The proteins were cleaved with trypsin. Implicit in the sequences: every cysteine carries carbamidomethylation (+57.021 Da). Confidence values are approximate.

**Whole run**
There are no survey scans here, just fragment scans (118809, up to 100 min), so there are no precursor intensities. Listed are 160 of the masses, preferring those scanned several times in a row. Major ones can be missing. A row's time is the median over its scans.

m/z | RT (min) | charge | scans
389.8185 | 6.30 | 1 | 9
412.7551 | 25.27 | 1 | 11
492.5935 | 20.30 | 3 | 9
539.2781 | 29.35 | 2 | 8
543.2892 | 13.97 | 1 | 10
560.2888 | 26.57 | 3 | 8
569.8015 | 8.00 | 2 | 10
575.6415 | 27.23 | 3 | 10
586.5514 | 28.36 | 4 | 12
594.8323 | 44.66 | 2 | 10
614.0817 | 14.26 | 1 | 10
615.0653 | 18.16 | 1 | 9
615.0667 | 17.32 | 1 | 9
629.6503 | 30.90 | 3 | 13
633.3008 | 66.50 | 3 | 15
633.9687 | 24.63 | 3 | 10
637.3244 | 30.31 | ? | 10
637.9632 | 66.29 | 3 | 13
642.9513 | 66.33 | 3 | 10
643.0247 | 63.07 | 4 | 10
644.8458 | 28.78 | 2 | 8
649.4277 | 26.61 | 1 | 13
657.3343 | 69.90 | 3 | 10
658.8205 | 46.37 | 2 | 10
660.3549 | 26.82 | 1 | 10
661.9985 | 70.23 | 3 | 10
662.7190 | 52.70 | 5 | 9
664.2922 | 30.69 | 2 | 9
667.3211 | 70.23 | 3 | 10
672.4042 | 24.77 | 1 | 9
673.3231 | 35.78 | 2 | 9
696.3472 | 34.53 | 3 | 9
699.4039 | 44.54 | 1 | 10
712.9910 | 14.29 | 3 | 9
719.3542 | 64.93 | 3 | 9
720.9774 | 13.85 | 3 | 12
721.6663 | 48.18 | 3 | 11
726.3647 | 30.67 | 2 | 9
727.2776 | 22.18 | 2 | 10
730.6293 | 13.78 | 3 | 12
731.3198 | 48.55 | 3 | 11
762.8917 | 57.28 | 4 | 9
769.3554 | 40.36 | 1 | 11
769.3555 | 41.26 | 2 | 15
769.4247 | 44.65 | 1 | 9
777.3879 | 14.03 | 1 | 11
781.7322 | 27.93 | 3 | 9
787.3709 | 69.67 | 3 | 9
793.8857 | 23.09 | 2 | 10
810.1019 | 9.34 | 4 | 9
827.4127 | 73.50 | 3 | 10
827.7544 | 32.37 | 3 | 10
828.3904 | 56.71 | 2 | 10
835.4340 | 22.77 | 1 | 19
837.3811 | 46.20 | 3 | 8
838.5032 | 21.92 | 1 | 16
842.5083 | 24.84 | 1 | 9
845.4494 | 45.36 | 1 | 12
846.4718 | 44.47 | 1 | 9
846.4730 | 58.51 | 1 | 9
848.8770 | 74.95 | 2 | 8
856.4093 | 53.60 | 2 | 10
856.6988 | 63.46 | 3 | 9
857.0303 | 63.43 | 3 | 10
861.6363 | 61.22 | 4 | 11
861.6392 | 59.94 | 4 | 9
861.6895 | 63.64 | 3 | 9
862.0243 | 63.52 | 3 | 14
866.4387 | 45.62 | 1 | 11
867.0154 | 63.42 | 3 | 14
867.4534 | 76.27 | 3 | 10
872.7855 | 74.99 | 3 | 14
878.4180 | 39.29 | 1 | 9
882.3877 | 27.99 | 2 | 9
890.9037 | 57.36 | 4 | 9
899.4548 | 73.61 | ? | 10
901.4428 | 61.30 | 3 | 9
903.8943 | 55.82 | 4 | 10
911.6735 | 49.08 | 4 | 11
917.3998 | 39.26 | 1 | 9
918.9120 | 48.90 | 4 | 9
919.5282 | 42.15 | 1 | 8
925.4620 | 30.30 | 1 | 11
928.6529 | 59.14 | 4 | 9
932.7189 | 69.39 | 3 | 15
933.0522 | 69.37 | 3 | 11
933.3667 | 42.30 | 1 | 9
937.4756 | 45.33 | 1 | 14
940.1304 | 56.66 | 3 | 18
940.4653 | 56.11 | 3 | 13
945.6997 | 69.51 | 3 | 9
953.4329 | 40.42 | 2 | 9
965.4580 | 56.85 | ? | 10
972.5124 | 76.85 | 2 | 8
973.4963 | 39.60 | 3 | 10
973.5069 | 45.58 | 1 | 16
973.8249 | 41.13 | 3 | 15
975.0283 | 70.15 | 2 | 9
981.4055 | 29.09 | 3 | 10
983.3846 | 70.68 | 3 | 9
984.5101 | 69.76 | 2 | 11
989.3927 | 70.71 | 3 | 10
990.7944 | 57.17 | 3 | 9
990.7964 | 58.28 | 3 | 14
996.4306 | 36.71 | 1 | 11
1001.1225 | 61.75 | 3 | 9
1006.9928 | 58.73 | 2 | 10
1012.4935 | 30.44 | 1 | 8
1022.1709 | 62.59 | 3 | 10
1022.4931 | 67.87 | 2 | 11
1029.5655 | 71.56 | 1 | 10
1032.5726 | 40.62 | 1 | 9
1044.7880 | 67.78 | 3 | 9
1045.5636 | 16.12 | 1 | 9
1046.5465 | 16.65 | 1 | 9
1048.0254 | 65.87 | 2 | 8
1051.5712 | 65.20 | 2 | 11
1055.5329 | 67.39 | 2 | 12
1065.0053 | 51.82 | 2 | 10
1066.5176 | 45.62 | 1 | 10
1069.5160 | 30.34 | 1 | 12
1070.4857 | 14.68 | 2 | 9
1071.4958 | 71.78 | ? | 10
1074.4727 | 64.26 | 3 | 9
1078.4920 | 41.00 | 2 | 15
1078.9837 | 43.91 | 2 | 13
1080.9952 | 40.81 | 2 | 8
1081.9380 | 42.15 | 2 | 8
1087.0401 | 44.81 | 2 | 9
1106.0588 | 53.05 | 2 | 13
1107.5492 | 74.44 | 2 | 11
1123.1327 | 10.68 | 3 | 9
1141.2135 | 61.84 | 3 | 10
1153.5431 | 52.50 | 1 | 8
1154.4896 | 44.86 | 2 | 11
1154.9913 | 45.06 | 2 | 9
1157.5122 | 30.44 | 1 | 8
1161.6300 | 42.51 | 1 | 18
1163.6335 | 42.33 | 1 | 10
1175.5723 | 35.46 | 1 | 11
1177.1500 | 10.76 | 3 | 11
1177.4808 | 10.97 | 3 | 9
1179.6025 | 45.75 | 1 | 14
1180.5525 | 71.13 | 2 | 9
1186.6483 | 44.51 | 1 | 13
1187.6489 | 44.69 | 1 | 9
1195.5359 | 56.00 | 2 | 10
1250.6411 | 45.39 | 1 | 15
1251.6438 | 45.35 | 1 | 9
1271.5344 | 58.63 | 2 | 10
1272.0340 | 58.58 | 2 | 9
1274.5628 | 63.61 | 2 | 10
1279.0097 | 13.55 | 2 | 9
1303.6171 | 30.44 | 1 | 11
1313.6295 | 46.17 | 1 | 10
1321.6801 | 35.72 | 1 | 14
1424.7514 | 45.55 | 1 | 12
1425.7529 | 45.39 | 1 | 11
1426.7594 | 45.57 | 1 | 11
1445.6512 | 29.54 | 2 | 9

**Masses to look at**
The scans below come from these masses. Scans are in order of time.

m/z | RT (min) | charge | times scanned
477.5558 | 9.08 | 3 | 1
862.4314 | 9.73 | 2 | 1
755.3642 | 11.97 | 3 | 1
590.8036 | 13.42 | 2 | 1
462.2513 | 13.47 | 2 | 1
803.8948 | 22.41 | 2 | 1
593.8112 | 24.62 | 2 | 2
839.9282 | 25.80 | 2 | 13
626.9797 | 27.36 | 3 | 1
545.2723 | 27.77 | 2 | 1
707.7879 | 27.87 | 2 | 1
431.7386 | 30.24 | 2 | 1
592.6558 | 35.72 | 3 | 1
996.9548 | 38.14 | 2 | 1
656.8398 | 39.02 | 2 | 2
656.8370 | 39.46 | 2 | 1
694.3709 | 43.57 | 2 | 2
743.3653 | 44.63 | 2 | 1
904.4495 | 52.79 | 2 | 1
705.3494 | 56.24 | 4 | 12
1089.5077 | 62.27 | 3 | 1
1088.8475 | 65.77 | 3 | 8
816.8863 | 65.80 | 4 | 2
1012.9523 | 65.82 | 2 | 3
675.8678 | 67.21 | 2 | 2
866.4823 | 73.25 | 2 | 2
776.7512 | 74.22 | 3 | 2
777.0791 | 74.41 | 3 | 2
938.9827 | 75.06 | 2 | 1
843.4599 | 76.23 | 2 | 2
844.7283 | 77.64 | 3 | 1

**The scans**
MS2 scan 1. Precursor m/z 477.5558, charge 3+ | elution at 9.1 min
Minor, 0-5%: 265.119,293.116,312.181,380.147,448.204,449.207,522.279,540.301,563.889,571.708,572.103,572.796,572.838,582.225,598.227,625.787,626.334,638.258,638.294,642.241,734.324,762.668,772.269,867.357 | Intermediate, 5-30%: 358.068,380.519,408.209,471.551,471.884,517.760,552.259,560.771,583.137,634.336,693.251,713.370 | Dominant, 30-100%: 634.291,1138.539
Ions assigned: -
Candidate sequences: unidentified

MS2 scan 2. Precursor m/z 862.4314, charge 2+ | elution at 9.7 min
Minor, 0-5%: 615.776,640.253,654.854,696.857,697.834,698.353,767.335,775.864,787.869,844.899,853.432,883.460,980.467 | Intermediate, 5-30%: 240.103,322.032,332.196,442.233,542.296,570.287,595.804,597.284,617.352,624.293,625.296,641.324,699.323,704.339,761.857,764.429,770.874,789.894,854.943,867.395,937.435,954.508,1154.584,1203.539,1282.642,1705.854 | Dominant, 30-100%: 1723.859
Ions assigned: 617.352 [y6] | 883.460 [y8] | 954.508 [y9] | 1154.584 [y11] | 1282.642 [y12] | 442.233 [b4] | 570.287 [b5] | 641.324 [b6] | 704.339 [b13^2] | 696.857 [y13-H2O^2] | 761.857 [y14-NH3^2] | 624.293 [b6-NH3] | 542.296 [a5] | 853.432 [precursor-H2O^2] | 1723.859 [precursor]
Candidate sequences:
#1 ALEQQAEAEHKGDVAK (90%)

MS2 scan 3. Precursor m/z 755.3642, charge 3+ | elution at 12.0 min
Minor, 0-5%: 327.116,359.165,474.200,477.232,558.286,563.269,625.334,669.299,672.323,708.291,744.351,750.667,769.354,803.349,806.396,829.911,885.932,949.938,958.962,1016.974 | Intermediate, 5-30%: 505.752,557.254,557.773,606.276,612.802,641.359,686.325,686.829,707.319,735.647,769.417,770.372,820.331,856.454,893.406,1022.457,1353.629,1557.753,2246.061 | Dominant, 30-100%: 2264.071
Ions assigned: 477.232 [y4] | 606.276 [y5] | 707.319 [y6] | 806.396 [y7] | 893.406 [y8] | 1022.457 [y9] | 641.359 [b6] | 769.417 [b7] | 856.454 [b8] | 557.773 [b11^2] | 686.325 [b13^2] | 1557.753 [b15] | 829.911 [b16^2] | 803.349 [y15-H2O^2] | 505.752 [b10-NH3^2] | 612.802 [b12-H2O^2] | 1353.629 [b13-H2O] | 770.372 [b15-H2O^2] | 949.938 [b18-NH3^2] | 2264.071 [precursor] | 686.829 [b13^2 13C]
Candidate sequences:
#1 KVDNALQSGNSQESVTEQDSK (99%)

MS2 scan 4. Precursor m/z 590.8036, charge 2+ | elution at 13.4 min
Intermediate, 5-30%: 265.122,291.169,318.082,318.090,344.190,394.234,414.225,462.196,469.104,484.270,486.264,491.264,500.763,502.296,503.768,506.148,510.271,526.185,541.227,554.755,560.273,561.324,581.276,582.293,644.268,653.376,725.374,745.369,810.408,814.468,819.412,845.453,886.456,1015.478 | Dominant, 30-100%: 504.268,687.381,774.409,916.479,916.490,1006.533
Ions assigned: 502.296 [y4] | 687.381 [y6] | 344.190 [y6^2] | 774.409 [y7] | 845.453 [y8] | 916.490 [y9] | 265.122 [b2] | 414.225 [y8-H2O^2] | 500.763 [y10-NH3^2] | 582.293 [precursor-NH3^2]
Candidate sequences:
#1 YTAASGQVEVR (99%)

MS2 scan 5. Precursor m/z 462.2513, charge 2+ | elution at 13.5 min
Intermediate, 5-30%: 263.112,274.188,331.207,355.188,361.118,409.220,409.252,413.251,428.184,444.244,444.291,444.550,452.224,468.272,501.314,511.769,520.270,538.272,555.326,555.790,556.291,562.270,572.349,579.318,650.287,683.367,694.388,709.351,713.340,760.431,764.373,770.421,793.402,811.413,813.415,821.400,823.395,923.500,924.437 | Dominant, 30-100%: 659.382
Ions assigned: 331.207 [y3] | 444.291 [y4] | 572.349 [y5] | 659.382 [y6] | 760.431 [y7] | 555.326 [y5-NH3]
Candidate sequences:
#1 YTSQIVGR (95%)

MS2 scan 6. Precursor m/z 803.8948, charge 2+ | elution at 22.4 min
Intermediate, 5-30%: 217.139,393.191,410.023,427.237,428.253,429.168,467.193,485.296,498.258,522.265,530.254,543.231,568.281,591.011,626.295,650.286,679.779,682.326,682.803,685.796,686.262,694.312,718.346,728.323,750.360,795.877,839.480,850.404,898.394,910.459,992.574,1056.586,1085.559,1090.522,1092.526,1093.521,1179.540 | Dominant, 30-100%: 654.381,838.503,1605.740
Ions assigned: 393.191 [y3] | 650.286 [y5] | 850.404 [y7] | 1092.526 [y9] | 1179.540 [y10] | 682.326 [y12^2] | 428.253 [b5] | 1085.559 [b11] | 1093.521 [y9 13C]
Candidate sequences:
#1 TAAAISNQTVQESMR (90%)

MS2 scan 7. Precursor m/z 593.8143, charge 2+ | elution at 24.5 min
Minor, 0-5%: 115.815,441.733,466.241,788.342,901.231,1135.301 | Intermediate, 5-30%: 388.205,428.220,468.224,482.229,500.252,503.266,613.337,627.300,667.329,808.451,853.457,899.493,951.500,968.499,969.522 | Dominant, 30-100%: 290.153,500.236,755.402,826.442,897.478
Ions assigned: 500.252 [y4] | 613.337 [y5] | 755.402 [y7] | 826.442 [y8] | 897.478 [y9] | 968.499 [y10] | 290.153 [b3] | 503.266 [b6] | 482.229 [y4-H2O] | 667.329 [y6-NH3] | 951.500 [y10-NH3]
Candidate sequences:
#1 AFAAAAALDTHK (99%)

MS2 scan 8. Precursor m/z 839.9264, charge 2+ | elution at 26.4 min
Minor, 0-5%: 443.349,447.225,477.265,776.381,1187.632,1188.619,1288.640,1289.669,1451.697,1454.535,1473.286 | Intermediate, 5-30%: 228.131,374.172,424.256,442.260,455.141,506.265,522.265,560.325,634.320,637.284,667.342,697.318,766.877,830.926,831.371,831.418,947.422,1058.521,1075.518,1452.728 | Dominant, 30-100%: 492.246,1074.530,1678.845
Ions assigned: 637.284 [y5] | 1074.530 [y9] | 1187.632 [y10] | 1288.640 [y11] | 1451.697 [y12] | 228.131 [b2] | 492.246 [b4] | 766.877 [b13^2] | 374.172 [b3-NH3] | 830.926 [precursor-H2O^2] | 831.418 [precursor-NH3^2] | 1678.845 [precursor]
Candidate sequences:
#1 QVYTLPPSREEMTK (70%)
#2 another sequence or form (30%)

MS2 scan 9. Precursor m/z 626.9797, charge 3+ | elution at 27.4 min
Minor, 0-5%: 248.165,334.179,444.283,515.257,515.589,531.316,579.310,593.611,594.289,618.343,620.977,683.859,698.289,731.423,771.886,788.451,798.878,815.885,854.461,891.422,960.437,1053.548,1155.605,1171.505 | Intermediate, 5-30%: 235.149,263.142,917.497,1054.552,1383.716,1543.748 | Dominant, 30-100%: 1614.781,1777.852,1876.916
Ions assigned: -
Candidate sequences: unknown
Part of the spectrum fits: VYACEVTHQGLSSPVTK [z=3] - 334.179 [b3] | 444.283 [y4] | 531.316 [y5] | 618.343 [y6] | 788.451 [y8]

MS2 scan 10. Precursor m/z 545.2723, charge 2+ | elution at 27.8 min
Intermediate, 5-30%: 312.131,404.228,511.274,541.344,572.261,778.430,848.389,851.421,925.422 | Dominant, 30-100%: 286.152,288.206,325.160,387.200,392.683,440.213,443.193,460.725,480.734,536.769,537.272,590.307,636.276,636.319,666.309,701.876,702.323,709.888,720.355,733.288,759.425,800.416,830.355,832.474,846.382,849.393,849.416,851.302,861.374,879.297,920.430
Ions assigned: 404.228 [y3] | 590.307 [y4] | 848.389 [y6] | 286.152 [y2-NH3] | 387.200 [y3-NH3] | 702.323 [y5-NH3]
Candidate sequences:
#1 GLAEEWTQR (90%)

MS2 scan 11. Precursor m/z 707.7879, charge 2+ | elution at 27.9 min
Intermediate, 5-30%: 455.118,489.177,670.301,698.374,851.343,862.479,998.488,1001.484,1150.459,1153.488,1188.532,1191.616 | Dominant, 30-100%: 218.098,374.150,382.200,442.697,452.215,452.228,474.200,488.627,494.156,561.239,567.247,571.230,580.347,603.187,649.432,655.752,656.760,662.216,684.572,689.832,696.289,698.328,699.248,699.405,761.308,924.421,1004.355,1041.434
Ions assigned: 452.228 [y3] | 567.247 [y4] | 696.289 [y5] | 1041.434 [y8] | 374.150 [b3] | 489.177 [b4] | 603.187 [b5-NH3] | 218.098 [a2] | 474.200 [internal QDMV]
Candidate sequences:
#1 NMQDMVEDYRN (99%)

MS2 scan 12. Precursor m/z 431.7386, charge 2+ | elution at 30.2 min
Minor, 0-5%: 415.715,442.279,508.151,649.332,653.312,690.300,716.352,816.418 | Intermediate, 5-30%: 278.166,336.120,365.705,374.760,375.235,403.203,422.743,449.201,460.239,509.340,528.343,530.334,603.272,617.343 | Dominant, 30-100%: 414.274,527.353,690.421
Ions assigned: 414.274 [y4] | 527.353 [y5] | 690.421 [y6] | 336.120 [b3] | 449.201 [b4] | 603.272 [b6] | 716.352 [b7]
Candidate sequences:
#1 GDYIPGIK (99%)

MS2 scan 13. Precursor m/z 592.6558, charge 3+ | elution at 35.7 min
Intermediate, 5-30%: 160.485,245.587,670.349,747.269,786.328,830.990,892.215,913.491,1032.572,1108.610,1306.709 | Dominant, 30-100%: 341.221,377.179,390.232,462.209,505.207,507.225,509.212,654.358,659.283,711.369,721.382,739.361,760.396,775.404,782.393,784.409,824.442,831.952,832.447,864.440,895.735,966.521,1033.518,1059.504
Ions assigned: 390.232 [y3] | 711.369 [y6] | 782.393 [y7] | 966.521 [y9] | 1108.610 [y11] | 1306.709 [y13] | 775.404 [y15^2] | 831.952 [y16^2] | 341.221 [b3] | 721.382 [b7-H2O] | 864.440 [b9-NH3] | 832.447 [y16^2 13C]
Candidate sequences:
#1 IINEPTAAALAYGTDKK (99%)

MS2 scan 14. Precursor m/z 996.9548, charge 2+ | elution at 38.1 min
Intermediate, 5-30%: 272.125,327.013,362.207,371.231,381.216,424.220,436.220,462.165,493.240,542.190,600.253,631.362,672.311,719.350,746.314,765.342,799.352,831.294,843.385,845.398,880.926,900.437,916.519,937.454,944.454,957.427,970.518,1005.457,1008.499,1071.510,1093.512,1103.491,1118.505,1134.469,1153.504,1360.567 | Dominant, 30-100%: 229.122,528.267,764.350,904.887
Ions assigned: 424.220 [y3] | 764.350 [y6] | 229.122 [b2] | 528.267 [b5] | 843.385 [b7] | 381.216 [b4-H2O]
Candidate sequences:
#1 DIAVEWESNGQPENNYK (45%)
#2 another sequence or form (55%)

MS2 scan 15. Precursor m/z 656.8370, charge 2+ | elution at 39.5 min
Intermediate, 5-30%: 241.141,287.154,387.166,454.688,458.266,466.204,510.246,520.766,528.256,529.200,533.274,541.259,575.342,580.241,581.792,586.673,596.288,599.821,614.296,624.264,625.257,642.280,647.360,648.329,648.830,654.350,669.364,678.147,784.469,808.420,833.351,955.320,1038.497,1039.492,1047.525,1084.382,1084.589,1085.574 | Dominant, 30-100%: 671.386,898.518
Ions assigned: 671.386 [y5] | 784.469 [y6] | 898.518 [y7] | 599.821 [y10^2] | 529.200 [b5] | 642.280 [b6] | 1038.497 [b9] | 654.350 [y5-NH3] | 624.264 [b6-H2O] | 625.257 [b6-NH3] | 648.329 [precursor-NH3^2] | 648.830 [precursor-NH3^2 13C] | 1039.492 [b9 13C]
Candidate sequences:
#1 NN(deam)GQNLPLWQK (80%)
#2 N(deam)NGQNLPLWQK (10%)
#3 NNGQ(deam)NLPLWQK (5%)

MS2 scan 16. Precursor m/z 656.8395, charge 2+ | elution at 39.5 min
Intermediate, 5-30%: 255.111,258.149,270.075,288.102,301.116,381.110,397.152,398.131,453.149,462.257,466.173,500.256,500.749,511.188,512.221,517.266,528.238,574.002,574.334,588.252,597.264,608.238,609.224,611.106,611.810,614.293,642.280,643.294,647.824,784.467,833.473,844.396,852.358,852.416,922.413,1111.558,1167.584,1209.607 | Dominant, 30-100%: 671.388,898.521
Ions assigned: 574.334 [y4] | 671.388 [y5] | 784.467 [y6] | 898.521 [y7] | 642.280 [b6] | 852.416 [b8] | 258.149 [y2-NH3] | 270.075 [b3-NH3] | 397.152 [b4-H2O] | 398.131 [b4-NH3] | 511.188 [b5-H2O] | 647.824 [precursor-H2O^2]
Candidate sequences:
#1 NN(deam)GQNLPLWQK (85%)
#2 N(deam)NGQNLPLWQK (10%)

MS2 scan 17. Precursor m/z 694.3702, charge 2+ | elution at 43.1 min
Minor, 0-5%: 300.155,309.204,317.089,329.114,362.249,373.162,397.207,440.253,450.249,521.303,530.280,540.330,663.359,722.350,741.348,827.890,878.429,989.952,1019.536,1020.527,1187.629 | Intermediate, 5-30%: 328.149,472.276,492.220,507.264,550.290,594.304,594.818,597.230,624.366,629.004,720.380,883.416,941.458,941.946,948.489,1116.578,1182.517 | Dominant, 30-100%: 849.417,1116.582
Ions assigned: 450.249 [y4] | 507.264 [y5] | 663.359 [y7] | 720.380 [y8] | 849.417 [y9] | 948.489 [y10] | 1019.536 [y11] | 1116.578 [y12] | 1187.629 [y13] | 594.304 [y13^2] | 440.253 [b5] | 550.290 [y12-NH3^2] | 521.303 [b6-H2O] | 300.155 [internal AVE] | 397.207 [internal PAVE]
Candidate sequences:
#1 SLAPAVEGGVGGFAR (99%)

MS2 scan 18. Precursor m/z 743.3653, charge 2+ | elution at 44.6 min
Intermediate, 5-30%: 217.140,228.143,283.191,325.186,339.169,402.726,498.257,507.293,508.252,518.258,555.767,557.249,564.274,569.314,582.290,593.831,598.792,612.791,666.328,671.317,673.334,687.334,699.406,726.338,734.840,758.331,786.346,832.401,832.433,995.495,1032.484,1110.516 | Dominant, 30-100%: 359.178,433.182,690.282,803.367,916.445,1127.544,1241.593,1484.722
Ions assigned: 433.182 [y3] | 690.282 [y6] | 803.367 [y7] | 916.445 [y8] | 1127.544 [y10] | 564.274 [y10^2] | 1241.593 [y11] | 359.178 [b3] | 786.346 [y7-NH3] | 1110.516 [y10-NH3] | 555.767 [y10-NH3^2] | 612.791 [y11-NH3^2] | 666.328 [b6-NH3] | 217.140 [a2] | 734.840 [precursor-NH3^2] | 325.186 [internal LNP]
Candidate sequences:
#1 MLNPNIIGAEHYN (99%)

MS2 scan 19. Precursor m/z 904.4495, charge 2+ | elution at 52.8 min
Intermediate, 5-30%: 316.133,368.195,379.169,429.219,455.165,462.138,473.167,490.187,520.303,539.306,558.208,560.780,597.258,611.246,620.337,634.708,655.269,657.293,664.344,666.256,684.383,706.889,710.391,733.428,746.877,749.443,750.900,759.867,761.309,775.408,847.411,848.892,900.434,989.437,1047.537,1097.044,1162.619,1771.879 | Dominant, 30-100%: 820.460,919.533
Ions assigned: -
Candidate sequences: none found

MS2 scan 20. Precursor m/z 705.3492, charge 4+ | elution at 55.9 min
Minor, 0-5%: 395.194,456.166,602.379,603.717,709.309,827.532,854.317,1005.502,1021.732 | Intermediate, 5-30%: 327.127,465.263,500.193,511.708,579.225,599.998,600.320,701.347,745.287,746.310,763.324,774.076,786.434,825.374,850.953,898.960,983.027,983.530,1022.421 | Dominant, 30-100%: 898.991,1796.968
Ions assigned: 1796.968 [y16] | 898.991 [y16^2] | 983.027 [y18^2] | 854.317 [b7] | 511.708 [b9^2] | 983.530 [y18^2 13C]
Candidate sequences:
#1 DFDHHDSPALEVFTEQPPSPLPKSK (45%)
#2 another sequence or form (55%)

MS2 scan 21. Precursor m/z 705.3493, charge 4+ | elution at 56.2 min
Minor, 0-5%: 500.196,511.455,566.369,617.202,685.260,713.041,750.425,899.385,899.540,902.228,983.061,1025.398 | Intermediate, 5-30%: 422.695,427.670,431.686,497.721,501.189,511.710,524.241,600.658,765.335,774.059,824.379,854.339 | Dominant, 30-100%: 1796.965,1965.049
Ions assigned: 1796.965 [y16] | 1965.049 [y18] | 511.710 [b9^2]
Candidate sequences:
#1 DFDHHDSPALEVFTEQPPSPLPKSK (60%)
#2 another sequence or form (40%)

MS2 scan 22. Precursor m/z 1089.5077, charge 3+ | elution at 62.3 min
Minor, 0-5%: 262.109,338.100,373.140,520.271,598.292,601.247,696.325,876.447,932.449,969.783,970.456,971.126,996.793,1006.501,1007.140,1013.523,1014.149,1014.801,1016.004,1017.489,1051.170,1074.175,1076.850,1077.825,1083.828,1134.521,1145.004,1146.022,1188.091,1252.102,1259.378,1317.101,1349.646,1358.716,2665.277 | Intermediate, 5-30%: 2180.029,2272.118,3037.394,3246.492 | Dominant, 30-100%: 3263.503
Ions assigned: 520.271 [y5] | 876.447 [y8] | 1016.004 [y19^2] | 2272.118 [y21] | 2665.277 [y24] | 3037.394 [y27] | 601.247 [b5]
Candidate sequences:
#1 DIENQ(deam)YETQITQIEHEVSSSGQEVQSSAK at M+1 (50%)
#2 another sequence or form (50%)

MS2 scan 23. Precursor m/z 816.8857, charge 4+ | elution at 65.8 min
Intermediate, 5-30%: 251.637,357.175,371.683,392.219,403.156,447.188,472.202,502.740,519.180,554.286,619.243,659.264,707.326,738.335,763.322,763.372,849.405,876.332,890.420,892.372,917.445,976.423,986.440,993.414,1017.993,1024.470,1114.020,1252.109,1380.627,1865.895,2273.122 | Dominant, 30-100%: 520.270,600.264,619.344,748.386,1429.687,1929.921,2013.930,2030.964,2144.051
Ions assigned: 392.219 [y4] | 520.270 [y5] | 619.344 [y6] | 748.386 [y7] | 1929.921 [y18] | 2030.964 [y19] | 2144.051 [y20] | 472.202 [b4] | 600.264 [b5] | 763.322 [b6] | 892.372 [b7] | 993.414 [b8] | 986.440 [b16^2] | 251.637 [y5-H2O^2] | 2013.930 [y19-NH3] | 1114.020 [b19-H2O^2] | 357.175 [internal IEN]
Candidate sequences:
#1 DIENQYETQITQIEHEVSSSGQEVQSSAK (90%)

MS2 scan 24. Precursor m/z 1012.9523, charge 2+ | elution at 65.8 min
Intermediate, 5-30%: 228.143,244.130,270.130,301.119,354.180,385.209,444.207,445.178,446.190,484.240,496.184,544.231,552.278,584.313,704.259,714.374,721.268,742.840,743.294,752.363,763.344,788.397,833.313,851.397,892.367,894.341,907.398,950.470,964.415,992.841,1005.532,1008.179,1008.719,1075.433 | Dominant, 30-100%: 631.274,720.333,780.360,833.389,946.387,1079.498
Ions assigned: 544.231 [y5] | 631.274 [y6] | 946.387 [y8] | 1075.433 [y9] | 780.360 [b7] | 851.397 [b8] | 950.470 [b9] | 1079.498 [b10] | 743.294 [y7-NH3] | 833.389 [b8-H2O] | 752.363 [a7] | 484.240 [internal PSDIA]
Candidate sequences:
#1 GFYPSDIAVEWESNGQPE (80%)
#2 another sequence or form (20%)

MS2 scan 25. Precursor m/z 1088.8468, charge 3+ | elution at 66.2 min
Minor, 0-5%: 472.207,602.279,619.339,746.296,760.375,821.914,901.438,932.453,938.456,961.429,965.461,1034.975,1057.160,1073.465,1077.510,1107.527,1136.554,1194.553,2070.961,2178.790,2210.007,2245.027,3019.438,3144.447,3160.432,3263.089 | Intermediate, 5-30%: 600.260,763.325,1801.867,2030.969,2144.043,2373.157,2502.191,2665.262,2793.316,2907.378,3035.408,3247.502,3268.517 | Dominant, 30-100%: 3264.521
The same neutral mass as scan 23, in a different charge state and at about the same time. Recurring here: that scan's b4, b5, b6, y6, y19 and y20.
Ions assigned: 619.339 [y6] | 1107.527 [y11] | 1194.553 [y12] | 1801.867 [y17] | 901.438 [y17^2] | 965.461 [y18^2] | 2030.969 [y19] | 2144.043 [y20] | 1136.554 [y21^2] | 2373.157 [y22] | 2502.191 [y23] | 2665.262 [y24] | 2793.316 [y25] | 2907.378 [y26] | 472.207 [b4] | 600.260 [b5] | 763.325 [b6] | 2070.961 [b17] | 2245.027 [b19] | 746.296 [b6-NH3] | 3264.521 [precursor]
Candidate sequences:
#1 DIENQYETQITQIEHEVSSSGQEVQSSAK (99%)

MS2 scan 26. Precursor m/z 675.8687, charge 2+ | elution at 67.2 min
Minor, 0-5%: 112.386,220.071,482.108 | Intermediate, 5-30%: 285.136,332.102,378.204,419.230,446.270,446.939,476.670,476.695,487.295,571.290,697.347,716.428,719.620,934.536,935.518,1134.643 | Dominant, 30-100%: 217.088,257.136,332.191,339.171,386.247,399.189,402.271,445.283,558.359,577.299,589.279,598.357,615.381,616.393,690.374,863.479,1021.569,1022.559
Ions assigned: 332.191 [y3] | 445.283 [y4] | 558.359 [y5] | 615.381 [y6] | 716.428 [y7] | 934.536 [y9] | 1021.569 [y10] | 1134.643 [y11] | 598.357 [y6-NH3] | 399.189 [b4-H2O] | 419.230 [internal ISAF]
Candidate sequences:
#1 DTISAFTGILQGK (99%)

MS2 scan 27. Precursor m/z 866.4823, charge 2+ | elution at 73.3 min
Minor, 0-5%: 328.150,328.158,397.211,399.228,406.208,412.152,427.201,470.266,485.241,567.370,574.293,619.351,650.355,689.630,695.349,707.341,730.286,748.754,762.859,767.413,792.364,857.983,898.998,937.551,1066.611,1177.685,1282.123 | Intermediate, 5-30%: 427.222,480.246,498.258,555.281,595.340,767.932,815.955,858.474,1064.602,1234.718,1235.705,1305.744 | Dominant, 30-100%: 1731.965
Ions assigned: 595.340 [y5] | 1064.602 [y9] | 1177.685 [y10] | 1234.718 [y11] | 1305.744 [y12] | 815.955 [y15^2] | 328.150 [b3] | 427.222 [b4] | 498.258 [b5] | 555.281 [b6] | 480.246 [b5-H2O] | 650.355 [b7-H2O] | 399.228 [a4] | 470.266 [a5] | 857.983 [precursor-NH3^2] | 1731.965 [precursor] | 397.211 [internal PEVA]
Candidate sequences:
#1 TPEVAGLQDLLVYSVK (90%)

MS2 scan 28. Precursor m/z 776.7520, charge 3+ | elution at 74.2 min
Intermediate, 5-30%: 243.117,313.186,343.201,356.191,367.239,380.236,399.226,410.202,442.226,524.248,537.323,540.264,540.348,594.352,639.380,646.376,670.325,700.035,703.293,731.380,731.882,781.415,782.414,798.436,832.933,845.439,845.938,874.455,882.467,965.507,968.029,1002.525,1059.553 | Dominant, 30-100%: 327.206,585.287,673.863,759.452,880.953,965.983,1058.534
Ions assigned: 646.376 [y5] | 759.452 [y6] | 380.236 [y6^2] | 673.863 [y11^2] | 731.380 [y12^2] | 845.439 [y14^2] | 880.953 [y15^2] | 1058.534 [y19^2] | 327.206 [b3] | 639.380 [b7] | 965.507 [b10-NH3] | 313.186 [internal AGLA] | 356.191 [internal LNAG] | 731.882 [y12^2 13C] | 845.938 [y14^2 13C]
Candidate sequences:
#1 VLNAGLAEVDPDLFDIIEKEK (90%)

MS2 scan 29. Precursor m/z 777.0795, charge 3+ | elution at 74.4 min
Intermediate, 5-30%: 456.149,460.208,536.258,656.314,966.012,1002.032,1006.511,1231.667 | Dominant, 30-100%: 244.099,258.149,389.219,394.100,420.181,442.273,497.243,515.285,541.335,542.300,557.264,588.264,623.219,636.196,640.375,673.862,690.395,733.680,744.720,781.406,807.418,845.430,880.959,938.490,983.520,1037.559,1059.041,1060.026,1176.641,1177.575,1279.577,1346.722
Relative to scan 28, the neutral mass is about 0.98 Da heavier. The peaks in common include that scan's y11^2, y14^2 and y15^2. Moved by the same mass, divided by the ion's charge: scan 28's b7 to 640.375, y19^2 to 1059.041.
Ions assigned: 1346.722 [y11] | 673.862 [y11^2] | 845.430 [y14^2] | 880.959 [y15^2] | 966.012 [y17^2] | 1059.041 [y19^2] | 640.375 [b7] | 983.520 [b10] | 258.149 [y2-H2O] | 515.285 [y4-H2O] | 1231.667 [y10-H2O] | 1177.575 [b12-H2O]
Candidate sequences:
#1 VLN(deam)AGLAEVDPDLFDIIEKEK (80%)
#2 another sequence or form (20%)

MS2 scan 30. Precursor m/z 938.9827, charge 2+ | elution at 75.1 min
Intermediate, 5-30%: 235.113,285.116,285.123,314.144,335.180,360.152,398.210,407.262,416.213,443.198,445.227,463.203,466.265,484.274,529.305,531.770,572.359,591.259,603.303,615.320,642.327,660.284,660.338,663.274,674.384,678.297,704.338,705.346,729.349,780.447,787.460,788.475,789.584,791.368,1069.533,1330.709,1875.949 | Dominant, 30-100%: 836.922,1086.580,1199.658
Ions assigned: 674.384 [y6] | 787.460 [y7] | 1086.580 [y10] | 1199.658 [y11] | 1330.709 [y12] | 416.213 [b4] | 678.297 [b6] | 791.368 [b7] | 360.152 [y3-NH3] | 1069.533 [y10-NH3] | 285.116 [b3-H2O] | 398.210 [b4-H2O] | 660.284 [b6-H2O] | 463.203 [internal SLMM]
Candidate sequences:
#1 SQSLMMLPSDLALLSDR (90%)

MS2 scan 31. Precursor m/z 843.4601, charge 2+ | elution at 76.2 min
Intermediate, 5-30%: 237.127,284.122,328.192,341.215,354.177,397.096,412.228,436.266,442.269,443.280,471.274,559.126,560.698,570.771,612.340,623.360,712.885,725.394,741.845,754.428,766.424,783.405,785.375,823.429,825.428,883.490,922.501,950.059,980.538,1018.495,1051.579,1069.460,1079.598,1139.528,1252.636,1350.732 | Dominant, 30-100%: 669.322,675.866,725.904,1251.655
Ions assigned: 237.127 [y2] | 341.215 [b4] | 823.429 [b8] | 922.501 [b9] | 1251.655 [b12] | 1350.732 [b13] | 354.177 [internal PQQ] | 669.322 [internal PQQVTD]
Candidate sequences:
#1 VAGLEPQQVTDLVVAF (90%)

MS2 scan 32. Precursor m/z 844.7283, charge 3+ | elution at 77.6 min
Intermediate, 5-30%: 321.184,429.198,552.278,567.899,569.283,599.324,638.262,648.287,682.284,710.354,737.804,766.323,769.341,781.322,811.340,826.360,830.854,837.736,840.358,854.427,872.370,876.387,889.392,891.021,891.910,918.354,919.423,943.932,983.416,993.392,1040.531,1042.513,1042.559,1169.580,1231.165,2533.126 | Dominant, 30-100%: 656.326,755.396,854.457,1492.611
Ions assigned: 569.283 [y5] | 656.326 [y6] | 755.396 [y7] | 854.457 [y8] | 1040.531 [y9] | 1169.580 [y10] | 682.284 [b12^2] | 1492.611 [b13] | 889.392 [b15^2] | 918.354 [b8-NH3] | 638.262 [b11-NH3^2] | 737.804 [b13-H2O^2] | 830.854 [b14-H2O^2] | 429.198 [internal DEIA]
Candidate sequences:
#1 YGNDDDRVDEIAEWVVSTFSSK (90%)

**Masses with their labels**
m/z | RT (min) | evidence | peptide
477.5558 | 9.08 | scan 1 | unassigned
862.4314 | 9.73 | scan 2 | ALEQQAEAEHKGDVAK
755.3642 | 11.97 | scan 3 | KVDNALQSGNSQESVTEQDSK
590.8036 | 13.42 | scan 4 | YTAASGQVEVR
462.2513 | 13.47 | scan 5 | YTSQIVGR
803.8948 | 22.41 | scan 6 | TAAAISNQTVQESMR
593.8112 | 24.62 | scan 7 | AFAAAAALDTHK
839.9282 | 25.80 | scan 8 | QVYTLPPSREEMTK (uncertain)
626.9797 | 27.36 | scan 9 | unassigned
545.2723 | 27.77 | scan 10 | GLAEEWTQR
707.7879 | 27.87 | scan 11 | NMQDMVEDYRN
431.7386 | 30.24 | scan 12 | GDYIPGIK
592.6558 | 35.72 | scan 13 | IINEPTAAALAYGTDKK
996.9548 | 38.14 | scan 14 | DIAVEWESNGQPENNYK (only a guess)
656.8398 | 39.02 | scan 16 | NN(deam)GQNLPLWQK (site uncertain)
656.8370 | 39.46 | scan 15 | NN(deam)GQNLPLWQK (site uncertain)
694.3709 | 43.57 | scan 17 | SLAPAVEGGVGGFAR
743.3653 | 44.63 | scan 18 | MLNPNIIGAEHYN
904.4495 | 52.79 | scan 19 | unassigned
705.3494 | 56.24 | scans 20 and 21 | DFDHHDSPALEVFTEQPPSPLPKSK (uncertain)
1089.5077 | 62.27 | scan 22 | DIENQ(deam)YETQITQIEHEVSSSGQEVQSSAK at M+1 (uncertain)
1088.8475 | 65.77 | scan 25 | DIENQYETQITQIEHEVSSSGQEVQSSAK
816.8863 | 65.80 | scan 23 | DIENQYETQITQIEHEVSSSGQEVQSSAK
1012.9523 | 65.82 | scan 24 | GFYPSDIAVEWESNGQPE (uncertain)
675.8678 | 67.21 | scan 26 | DTISAFTGILQGK
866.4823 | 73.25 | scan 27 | TPEVAGLQDLLVYSVK
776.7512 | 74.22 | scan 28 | VLNAGLAEVDPDLFDIIEKEK
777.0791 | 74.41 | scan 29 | VLN(deam)AGLAEVDPDLFDIIEKEK (uncertain)
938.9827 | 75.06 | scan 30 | SQSLMMLPSDLALLSDR
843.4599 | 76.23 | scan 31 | VAGLEPQQVTDLVVAF
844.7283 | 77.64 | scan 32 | YGNDDDRVDEIAEWVVSTFSSK